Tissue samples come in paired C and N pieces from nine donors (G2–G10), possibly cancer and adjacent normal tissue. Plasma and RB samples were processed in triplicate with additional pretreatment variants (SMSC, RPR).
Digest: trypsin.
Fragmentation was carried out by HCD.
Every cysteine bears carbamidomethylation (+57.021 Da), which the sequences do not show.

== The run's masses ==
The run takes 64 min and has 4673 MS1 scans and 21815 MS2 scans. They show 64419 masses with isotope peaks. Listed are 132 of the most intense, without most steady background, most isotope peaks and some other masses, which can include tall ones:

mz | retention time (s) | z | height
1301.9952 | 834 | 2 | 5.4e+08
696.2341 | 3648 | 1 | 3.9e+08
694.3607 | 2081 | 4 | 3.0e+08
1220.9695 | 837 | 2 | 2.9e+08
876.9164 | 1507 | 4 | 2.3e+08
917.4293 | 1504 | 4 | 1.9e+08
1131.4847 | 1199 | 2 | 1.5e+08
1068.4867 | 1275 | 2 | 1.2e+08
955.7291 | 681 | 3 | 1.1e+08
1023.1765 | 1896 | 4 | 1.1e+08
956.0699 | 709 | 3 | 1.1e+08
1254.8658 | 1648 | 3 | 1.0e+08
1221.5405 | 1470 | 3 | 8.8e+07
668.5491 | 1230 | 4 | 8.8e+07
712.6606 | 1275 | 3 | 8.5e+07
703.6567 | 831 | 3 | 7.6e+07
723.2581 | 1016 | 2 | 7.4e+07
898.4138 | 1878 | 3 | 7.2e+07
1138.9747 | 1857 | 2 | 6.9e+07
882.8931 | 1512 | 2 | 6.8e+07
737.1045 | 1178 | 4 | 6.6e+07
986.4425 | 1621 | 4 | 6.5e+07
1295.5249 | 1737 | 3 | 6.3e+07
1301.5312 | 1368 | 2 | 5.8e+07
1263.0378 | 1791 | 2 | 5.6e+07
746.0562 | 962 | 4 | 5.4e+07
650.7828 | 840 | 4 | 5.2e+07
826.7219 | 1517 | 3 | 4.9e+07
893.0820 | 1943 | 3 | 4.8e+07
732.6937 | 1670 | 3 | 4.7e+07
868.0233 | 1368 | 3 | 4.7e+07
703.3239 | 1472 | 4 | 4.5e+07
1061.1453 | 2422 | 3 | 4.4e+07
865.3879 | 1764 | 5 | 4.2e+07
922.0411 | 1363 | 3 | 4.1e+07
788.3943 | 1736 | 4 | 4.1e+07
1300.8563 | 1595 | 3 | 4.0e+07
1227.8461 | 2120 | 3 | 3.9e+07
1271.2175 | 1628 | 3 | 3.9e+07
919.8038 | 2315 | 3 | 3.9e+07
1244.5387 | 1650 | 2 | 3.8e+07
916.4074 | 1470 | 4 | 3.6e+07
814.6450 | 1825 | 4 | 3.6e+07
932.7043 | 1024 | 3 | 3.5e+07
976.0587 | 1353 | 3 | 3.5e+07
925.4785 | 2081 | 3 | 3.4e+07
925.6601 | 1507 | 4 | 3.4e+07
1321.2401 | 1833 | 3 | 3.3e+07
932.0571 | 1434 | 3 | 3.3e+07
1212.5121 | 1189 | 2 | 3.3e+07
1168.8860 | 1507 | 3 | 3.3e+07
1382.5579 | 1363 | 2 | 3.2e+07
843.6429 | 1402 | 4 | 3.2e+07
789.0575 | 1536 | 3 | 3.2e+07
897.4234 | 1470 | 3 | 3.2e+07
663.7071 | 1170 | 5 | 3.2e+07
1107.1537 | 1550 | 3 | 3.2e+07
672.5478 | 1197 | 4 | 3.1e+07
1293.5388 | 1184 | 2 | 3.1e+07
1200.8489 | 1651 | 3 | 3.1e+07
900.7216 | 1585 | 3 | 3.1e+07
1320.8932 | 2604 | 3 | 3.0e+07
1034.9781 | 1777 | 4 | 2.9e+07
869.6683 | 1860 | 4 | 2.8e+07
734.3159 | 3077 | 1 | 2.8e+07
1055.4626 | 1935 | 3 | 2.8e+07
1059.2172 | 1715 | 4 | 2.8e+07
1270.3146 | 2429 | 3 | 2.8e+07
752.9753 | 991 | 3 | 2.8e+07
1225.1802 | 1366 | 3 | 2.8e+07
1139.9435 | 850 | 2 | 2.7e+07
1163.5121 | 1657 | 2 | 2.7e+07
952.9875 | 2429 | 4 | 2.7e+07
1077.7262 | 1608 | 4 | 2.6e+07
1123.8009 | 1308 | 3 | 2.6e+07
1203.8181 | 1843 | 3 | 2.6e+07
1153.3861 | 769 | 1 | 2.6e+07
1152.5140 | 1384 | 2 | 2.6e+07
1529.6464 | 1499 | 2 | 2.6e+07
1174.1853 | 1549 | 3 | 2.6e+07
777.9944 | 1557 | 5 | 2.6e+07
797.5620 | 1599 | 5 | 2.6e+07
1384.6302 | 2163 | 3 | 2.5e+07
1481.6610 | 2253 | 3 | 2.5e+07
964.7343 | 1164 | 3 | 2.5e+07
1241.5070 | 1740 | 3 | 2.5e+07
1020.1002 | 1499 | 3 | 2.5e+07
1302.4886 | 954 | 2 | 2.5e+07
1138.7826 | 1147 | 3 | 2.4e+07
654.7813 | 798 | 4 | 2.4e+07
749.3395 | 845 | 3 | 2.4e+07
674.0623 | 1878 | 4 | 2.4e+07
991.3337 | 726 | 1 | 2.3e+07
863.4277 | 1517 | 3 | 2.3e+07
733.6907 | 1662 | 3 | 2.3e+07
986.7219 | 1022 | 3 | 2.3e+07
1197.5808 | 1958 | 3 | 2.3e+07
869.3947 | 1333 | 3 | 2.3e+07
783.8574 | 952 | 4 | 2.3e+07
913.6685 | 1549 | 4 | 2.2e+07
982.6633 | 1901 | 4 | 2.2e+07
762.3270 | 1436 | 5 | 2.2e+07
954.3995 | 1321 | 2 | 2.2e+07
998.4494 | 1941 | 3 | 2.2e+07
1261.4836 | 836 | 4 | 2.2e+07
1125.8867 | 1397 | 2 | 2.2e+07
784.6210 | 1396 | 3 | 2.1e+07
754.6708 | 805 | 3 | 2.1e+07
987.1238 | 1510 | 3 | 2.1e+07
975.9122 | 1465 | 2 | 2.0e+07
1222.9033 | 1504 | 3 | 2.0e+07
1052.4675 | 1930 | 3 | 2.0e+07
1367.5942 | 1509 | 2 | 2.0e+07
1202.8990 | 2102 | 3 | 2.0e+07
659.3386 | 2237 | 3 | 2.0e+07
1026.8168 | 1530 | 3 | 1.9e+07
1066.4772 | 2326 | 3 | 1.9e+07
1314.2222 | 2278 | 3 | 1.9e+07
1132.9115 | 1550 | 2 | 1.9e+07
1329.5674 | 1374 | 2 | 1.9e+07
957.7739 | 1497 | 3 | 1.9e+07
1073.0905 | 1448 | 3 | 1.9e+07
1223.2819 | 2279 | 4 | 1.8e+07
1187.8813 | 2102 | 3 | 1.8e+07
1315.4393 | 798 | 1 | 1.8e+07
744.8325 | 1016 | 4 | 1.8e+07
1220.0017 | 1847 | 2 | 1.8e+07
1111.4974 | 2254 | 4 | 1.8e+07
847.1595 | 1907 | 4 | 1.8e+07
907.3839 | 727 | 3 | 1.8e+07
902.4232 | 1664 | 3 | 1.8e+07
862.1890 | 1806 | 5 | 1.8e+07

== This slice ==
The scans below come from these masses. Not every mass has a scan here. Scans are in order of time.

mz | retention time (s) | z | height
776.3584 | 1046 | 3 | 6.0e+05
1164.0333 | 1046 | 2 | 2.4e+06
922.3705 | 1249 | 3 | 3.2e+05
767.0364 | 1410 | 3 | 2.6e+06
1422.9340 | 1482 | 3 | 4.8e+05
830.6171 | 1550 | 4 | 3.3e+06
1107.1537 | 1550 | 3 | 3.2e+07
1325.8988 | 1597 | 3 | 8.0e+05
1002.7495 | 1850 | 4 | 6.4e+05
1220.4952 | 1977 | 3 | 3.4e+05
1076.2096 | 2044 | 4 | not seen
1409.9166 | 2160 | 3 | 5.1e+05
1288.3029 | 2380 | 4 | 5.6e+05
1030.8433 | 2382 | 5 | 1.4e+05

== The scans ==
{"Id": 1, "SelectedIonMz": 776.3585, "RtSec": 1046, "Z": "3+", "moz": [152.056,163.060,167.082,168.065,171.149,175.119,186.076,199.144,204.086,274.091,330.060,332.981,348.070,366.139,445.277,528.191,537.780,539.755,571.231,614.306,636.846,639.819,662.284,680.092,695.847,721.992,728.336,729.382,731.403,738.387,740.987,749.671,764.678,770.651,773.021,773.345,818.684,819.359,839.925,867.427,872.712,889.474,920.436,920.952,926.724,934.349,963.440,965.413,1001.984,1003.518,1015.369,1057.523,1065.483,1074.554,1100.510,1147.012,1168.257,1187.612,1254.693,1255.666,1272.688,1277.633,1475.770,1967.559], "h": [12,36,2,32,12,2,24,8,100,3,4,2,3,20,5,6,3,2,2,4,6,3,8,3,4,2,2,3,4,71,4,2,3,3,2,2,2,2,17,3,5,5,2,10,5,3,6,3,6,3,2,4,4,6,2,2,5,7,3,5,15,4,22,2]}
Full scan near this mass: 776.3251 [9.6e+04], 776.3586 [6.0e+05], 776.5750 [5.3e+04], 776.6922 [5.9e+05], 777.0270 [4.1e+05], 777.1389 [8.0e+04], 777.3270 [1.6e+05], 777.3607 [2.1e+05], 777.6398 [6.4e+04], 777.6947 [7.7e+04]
Shortlist:
#1 VVAN(HexNAc2Hex4)GTGTQGQLK (confidence 0.90)
What each peak is:
- y4, 445.277
- y7, 731.403
- y9, 889.474
- y10, 1003.518
- y11, 1074.554
- y11 2+, 537.780
- b2, 199.144
- y11-NH3, 1057.523
- b10-H2O, 867.427
- a2, 171.149
- oxonium HexNAc-2H2O, 168.065
- oxonium HexNAc-H2O, 186.076
- oxonium HexNAc, 204.086
- oxonium HexHexNAc, 366.139
- oxonium Hex2HexNAc, 528.191
- Y3 3+, 614.306
- Y0 2+, 636.846
- Y1 2+, 738.387
- Y2 2+, 839.925
- Y3 2+, 920.952
- Y4 2+, 1001.984
- Y0, 1272.688
- Y1, 1475.770

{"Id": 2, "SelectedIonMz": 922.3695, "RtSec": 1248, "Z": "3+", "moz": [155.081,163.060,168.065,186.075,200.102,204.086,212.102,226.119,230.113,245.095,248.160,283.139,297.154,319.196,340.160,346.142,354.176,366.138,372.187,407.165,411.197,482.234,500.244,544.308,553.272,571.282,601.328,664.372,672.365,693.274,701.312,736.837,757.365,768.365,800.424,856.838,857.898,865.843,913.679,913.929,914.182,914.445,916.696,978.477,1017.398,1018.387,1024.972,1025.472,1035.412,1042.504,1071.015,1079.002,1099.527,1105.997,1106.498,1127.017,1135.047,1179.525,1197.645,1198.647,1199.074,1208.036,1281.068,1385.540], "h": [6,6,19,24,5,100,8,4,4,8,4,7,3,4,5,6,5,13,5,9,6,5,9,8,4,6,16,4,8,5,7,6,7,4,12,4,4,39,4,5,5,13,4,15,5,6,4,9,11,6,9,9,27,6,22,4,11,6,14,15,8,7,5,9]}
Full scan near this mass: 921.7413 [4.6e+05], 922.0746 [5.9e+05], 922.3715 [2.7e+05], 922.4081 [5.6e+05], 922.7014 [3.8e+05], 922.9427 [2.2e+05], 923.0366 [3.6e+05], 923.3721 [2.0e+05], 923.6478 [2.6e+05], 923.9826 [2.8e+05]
Shortlist:
#1 TCSGNSNNSIPM(ox)TPTSTSSNSDDCSK (confidence 0.60)
#2 other (confidence 0.40)
What each peak is:
- y13, 1385.540
- y13 2+, 693.274
- y16 2+, 865.843
- b10, 1035.412
- y16-H2O 2+, 856.838
- b10-H2O, 1017.398
- b10-NH3, 1018.387
- parent-NH3 3+, 916.696

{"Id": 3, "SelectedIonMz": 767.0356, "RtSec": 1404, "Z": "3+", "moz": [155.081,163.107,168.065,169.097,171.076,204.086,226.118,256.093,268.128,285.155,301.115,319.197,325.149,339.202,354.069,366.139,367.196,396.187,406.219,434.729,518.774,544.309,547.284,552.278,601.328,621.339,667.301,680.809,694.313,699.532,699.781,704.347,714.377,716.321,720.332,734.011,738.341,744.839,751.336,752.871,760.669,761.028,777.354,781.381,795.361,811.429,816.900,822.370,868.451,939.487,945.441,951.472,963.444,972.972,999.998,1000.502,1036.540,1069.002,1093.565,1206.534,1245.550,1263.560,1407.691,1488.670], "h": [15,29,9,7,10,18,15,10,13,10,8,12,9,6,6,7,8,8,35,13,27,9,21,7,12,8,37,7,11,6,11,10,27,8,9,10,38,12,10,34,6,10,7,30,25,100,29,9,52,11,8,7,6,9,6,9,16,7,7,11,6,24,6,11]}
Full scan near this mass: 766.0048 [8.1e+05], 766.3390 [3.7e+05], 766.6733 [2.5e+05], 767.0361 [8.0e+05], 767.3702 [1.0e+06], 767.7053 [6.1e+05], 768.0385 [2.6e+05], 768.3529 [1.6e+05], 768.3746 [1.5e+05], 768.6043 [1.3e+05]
Shortlist: no peptide assigned

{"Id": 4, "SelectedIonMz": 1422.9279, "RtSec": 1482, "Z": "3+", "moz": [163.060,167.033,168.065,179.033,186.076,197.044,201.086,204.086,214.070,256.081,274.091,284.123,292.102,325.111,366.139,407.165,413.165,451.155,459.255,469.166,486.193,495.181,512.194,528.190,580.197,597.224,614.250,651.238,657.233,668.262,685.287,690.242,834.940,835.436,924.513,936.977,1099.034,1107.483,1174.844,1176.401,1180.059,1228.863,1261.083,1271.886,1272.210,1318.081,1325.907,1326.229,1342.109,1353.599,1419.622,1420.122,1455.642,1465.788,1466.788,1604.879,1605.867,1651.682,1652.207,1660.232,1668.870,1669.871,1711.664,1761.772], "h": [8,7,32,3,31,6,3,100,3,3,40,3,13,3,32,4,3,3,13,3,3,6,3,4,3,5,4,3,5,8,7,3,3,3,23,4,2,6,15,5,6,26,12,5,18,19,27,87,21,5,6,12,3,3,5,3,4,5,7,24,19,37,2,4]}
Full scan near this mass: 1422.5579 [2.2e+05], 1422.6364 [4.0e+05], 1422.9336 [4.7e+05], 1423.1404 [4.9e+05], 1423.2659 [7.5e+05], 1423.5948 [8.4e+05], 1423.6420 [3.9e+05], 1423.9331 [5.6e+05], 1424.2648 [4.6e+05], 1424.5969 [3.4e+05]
Shortlist: unassigned

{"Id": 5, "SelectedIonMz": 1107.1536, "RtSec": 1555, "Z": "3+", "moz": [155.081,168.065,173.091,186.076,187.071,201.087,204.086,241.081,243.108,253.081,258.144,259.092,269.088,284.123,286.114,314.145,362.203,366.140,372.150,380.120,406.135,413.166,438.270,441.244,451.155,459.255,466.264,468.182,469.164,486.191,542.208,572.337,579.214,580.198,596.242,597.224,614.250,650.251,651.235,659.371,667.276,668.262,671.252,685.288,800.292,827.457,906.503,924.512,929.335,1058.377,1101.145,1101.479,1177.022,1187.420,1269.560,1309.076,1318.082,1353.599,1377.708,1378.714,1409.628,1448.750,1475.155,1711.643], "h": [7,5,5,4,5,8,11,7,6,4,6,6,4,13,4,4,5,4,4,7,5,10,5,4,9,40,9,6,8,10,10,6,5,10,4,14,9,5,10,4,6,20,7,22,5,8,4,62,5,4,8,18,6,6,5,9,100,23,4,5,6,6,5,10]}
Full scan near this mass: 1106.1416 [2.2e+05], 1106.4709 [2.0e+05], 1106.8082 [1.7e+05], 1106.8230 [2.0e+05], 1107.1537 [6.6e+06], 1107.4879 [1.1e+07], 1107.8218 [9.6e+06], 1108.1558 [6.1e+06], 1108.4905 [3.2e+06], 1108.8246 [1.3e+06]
Shortlist:
#1 AEGNNQAPGEEEEEEEEATNTHPPASLPSQK (confidence 0.90)
What each peak is:
- y3, 362.203
- y4, 459.255
- y5, 572.337
- y6, 659.371
- y8, 827.457
- y9, 924.512
- y13, 1377.708
- y14, 1448.750
- y23 2+, 1269.560
- y24 2+, 1318.082
- y25 2+, 1353.599
- b2, 201.087
- b4, 372.150
- b5, 486.191
- b6, 614.250
- b7, 685.288
- y2-NH3, 258.144
- y4-H2O, 441.244
- y9-H2O, 906.503
- y24-H2O 2+, 1309.076
- b5-H2O, 468.182
- b5-NH3, 469.164
- b6-H2O, 596.242
- b6-NH3, 597.224
- b7-H2O, 667.276
- b7-NH3, 668.262
- a2, 173.091
- parent-H2O 3+, 1101.145
- parent-NH3 3+, 1101.479
- int(PG), 155.081
- int(EG), 187.071
- int(EE-H2O), 241.081
- int(NQ), 243.108
- int(EE), 259.092
- int(PGE), 284.123
- int(GNN), 286.114
- int(NQA), 314.145
- int(PGEE), 413.166
- int(PPASL), 466.264
- int(PGEEE), 542.208
- int(PGEEEE), 671.252
- y13 isotope, 1378.714

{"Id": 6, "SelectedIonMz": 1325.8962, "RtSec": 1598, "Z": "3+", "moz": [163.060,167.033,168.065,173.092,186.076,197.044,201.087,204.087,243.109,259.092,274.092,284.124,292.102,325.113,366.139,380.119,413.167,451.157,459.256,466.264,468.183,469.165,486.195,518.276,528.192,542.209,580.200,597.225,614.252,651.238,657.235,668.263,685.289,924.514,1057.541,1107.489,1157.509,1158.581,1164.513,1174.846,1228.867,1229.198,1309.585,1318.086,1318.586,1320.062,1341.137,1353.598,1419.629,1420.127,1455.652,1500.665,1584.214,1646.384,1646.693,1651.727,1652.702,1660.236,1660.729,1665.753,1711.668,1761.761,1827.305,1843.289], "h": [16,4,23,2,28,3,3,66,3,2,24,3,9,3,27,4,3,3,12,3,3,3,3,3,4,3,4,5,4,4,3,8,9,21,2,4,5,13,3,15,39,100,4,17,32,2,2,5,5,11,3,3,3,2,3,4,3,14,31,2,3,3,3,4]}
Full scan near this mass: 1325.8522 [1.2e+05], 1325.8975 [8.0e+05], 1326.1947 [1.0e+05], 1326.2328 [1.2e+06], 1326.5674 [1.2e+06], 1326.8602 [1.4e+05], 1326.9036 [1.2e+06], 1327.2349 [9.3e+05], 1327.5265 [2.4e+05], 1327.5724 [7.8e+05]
Shortlist: unidentified

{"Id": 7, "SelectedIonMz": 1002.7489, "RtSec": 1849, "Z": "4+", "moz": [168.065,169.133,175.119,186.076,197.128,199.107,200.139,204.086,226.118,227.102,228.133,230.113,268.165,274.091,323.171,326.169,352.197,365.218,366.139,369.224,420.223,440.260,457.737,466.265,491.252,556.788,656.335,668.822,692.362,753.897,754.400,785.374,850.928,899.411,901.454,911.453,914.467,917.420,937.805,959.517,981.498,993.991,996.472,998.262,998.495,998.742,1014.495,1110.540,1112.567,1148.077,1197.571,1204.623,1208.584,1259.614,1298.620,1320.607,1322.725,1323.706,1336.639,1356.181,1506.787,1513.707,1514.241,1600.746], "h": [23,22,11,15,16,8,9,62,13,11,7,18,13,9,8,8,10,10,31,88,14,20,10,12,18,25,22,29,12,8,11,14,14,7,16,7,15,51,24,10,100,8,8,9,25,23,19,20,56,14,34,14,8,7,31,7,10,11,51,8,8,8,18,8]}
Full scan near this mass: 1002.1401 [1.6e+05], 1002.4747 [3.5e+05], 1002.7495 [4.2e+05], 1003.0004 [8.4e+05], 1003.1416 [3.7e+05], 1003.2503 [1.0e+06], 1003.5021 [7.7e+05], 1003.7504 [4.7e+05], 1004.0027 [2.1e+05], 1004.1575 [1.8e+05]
Shortlist:
#1 GGPQPQHSQPPPQPPAVTPEPVALSSQTSEPVESEAPPR (confidence 0.99)
What each peak is:
- y1, 175.119
- y3, 369.224
- y4, 440.260
- y6, 656.335
- y7, 785.374
- y9, 981.498
- y9 2+, 491.252
- y10, 1110.540
- y11, 1197.571
- y12, 1298.620
- y14, 1513.707
- y15, 1600.746
- b9, 917.420
- b12, 1208.584
- b13, 1336.639
- b13 2+, 668.822
- b17 2+, 850.928
- b18 2+, 901.454
- b22 2+, 1112.567
- b23 2+, 1148.077
- b24 2+, 1204.623
- b30 2+, 1514.241
- y3-NH3, 352.197
- b9-H2O, 899.411
- b10-H2O, 996.472
- parent-NH3 4+, 998.495
- int(PV-CO), 169.133
- int(PV), 197.128
- int(TP), 199.107
- int(PQ), 226.118
- int(PE), 227.102
- int(QT), 230.113
- int(PAV), 268.165
- int(PQP), 323.171
- int(EPV), 326.169
- int(PPAV), 365.218
- int(QPPP), 420.223
- int(PPAVT), 466.265
- parent-NH3 4+ isotope, 998.742

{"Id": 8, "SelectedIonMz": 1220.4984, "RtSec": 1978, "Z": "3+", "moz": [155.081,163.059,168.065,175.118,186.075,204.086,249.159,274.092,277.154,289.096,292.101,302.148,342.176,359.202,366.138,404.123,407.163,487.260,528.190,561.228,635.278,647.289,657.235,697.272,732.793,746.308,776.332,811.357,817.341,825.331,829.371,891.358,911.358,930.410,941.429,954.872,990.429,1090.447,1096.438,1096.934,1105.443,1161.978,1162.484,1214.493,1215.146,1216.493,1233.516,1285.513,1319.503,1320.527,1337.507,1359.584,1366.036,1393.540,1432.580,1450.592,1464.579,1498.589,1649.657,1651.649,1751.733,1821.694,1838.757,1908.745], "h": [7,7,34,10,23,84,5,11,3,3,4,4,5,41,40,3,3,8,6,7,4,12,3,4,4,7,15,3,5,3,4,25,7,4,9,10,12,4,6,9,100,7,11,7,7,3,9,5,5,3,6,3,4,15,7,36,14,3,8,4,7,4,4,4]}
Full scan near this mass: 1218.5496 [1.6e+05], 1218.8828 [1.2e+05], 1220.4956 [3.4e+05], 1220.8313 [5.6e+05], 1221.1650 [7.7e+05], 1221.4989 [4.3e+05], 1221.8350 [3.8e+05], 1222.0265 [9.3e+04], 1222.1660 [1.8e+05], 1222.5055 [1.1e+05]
Shortlist:
#1 IYTGGSSYTCSCLPGFSGDGQACQDVDECQPSR (confidence 0.99)
What each peak is:
- y1, 175.118
- y3, 359.202
- y4, 487.260
- y5, 647.289
- y6, 776.332
- y7, 891.358
- y8, 990.429
- y9, 1105.443
- y10, 1233.516
- y11, 1393.540
- y11 2+, 697.272
- y12, 1464.579
- y12 2+, 732.793
- y14, 1649.657
- y14 2+, 825.331
- y16, 1821.694
- y16 2+, 911.358
- y17, 1908.745
- y17 2+, 954.872
- y21 2+, 1161.978
- y23 2+, 1285.513
- b2, 277.154
- b8, 829.371
- b9, 930.410
- b10, 1090.447
- b12, 1337.507
- b13, 1450.592
- b16, 1751.733
- b17, 1838.757
- y3-NH3, 342.176
- y10-NH3, 1216.493
- y20-H2O 2+, 1096.438
- y20-NH3 2+, 1096.934
- b8-H2O, 811.357
- b12-H2O, 1319.503
- b13-H2O, 1432.580
- a2, 249.159
- parent-H2O 3+, 1214.493
- int(PG), 155.081
- int(CQ), 289.096
- int(PGF), 302.148
- int(CQD), 404.123
- int(PGFSGD), 561.228
- y21 2+ isotope, 1162.484

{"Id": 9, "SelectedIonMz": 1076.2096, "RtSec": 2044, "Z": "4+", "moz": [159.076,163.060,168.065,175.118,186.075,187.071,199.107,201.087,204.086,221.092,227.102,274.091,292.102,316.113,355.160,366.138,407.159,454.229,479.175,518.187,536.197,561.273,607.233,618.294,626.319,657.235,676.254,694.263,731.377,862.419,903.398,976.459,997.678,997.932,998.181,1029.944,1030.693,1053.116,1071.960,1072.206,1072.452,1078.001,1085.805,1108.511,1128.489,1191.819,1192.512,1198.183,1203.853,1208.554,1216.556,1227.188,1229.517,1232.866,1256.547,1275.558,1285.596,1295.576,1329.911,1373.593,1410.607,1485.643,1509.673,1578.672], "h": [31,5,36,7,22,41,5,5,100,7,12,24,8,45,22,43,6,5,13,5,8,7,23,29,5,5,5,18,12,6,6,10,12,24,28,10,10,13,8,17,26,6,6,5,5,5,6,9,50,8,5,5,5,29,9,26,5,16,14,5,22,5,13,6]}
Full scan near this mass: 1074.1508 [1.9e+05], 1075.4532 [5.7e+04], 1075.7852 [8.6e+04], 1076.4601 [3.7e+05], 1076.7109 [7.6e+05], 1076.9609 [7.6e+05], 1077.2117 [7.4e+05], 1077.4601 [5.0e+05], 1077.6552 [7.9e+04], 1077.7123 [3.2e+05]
Shortlist: unidentified

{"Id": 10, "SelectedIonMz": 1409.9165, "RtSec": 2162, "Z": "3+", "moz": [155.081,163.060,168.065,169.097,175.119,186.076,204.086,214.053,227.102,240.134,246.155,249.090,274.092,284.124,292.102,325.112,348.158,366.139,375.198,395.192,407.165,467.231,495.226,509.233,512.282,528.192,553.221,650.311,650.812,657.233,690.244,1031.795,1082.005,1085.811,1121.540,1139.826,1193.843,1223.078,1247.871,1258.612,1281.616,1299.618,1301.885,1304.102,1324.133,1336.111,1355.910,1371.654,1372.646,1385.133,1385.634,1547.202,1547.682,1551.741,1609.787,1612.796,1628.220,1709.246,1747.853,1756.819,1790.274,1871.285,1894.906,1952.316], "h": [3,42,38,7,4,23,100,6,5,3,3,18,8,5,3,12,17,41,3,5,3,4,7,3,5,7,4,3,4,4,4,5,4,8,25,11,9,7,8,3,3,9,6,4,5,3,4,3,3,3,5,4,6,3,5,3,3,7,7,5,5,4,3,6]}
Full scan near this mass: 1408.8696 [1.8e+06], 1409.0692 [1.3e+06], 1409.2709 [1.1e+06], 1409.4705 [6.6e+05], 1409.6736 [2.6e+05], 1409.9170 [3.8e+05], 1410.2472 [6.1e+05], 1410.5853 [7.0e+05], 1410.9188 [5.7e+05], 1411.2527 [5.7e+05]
Shortlist:
#1 TM(ox)VFPVMYLNESVHIDK carrying about 2189 Da of N-glycan of unsettled composition (confidence 0.90)
What each peak is:
- y4, 512.282
- b2, 249.090
- b3, 348.158
- b4, 495.226
- a4, 467.231
- oxonium HexNAc-2H2O, 168.065
- oxonium HexNAc-H2O, 186.076
- oxonium HexNAc, 204.086
- oxonium HexHexNAc, 366.139
- oxonium Hex2HexNAc, 528.192
- Y1 2+, 1121.540
- Y2 2+, 1223.078
- Y3 2+, 1304.102
- Y4 2+, 1385.133
- Y4 2+ isotope, 1385.634

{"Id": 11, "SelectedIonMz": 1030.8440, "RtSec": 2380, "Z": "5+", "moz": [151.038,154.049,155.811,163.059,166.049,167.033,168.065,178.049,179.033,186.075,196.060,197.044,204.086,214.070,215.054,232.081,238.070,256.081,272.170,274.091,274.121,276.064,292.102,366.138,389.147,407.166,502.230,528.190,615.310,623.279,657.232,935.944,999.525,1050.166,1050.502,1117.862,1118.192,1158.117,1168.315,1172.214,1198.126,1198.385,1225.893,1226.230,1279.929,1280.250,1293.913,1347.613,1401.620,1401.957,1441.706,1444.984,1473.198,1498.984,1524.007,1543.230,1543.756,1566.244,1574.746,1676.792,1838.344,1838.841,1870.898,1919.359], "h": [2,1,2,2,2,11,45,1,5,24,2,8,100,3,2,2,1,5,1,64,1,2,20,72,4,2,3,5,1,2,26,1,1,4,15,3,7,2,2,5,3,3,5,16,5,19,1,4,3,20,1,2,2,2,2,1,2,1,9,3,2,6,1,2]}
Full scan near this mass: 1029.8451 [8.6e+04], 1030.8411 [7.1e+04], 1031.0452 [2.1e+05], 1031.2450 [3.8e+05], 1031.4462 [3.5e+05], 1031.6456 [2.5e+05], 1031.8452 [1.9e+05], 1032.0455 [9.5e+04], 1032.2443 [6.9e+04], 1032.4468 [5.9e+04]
Shortlist:
#1 ICDLLVANNHFAHFFAPQN(HexNAc4Hex5NeuAc2)LTNM(ox)NK (confidence 0.90)
What each peak is:
- y5, 623.279
- b2, 274.121
- b3, 389.147
- b4, 502.230
- b5, 615.310
- b16, 1870.898
- b16 2+, 935.944
- oxonium HexNAc-2H2O, 168.065
- oxonium HexNAc-H2O, 186.075
- oxonium HexNAc, 204.086
- oxonium NeuAc-H2O, 274.091
- oxonium NeuAc, 292.102
- oxonium HexHexNAc, 366.138
- oxonium Hex2HexNAc, 528.190
- oxonium HexHexNAcNeuAc, 657.232
- Y1 3+, 1050.166
- Y2 3+, 1117.862
- Y4 3+, 1225.893
- Y0 2+, 1473.198
- Y1 2+, 1574.746
- Y4 2+, 1838.344
- Y5 2+, 1919.359
- int(CD), 276.064
- Y2 3+ isotope, 1118.192
- Y4 3+ isotope, 1226.230
- Y4 2+ isotope, 1838.841

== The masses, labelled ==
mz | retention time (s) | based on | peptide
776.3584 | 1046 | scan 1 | VVAN(HexNAc2Hex4)GTGTQGQLK
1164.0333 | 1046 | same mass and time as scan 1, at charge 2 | VVAN(HexNAc2Hex4)GTGTQGQLK
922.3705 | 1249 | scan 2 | TCSGNSNNSIPM(ox)TPTSTSSNSDDCSK (uncertain)
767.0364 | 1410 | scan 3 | unlabelled
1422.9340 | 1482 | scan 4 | unlabelled
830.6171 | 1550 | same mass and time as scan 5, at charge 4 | AEGNNQAPGEEEEEEEEATNTHPPASLPSQK
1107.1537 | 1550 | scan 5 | AEGNNQAPGEEEEEEEEATNTHPPASLPSQK
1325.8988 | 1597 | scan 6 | unlabelled
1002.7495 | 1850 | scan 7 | GGPQPQHSQPPPQPPAVTPEPVALSSQTSEPVESEAPPR
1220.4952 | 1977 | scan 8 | IYTGGSSYTCSCLPGFSGDGQACQDVDECQPSR
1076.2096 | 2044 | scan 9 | unlabelled
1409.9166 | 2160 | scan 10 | TM(ox)VFPVMYLNESVHIDK carrying about 2189 Da of N-glycan of unsettled composition
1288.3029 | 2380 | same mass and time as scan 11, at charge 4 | ICDLLVANNHFAHFFAPQN(HexNAc4Hex5NeuAc2)LTNM(ox)NK
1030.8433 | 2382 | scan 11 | ICDLLVANNHFAHFFAPQN(HexNAc4Hex5NeuAc2)LTNM(ox)NK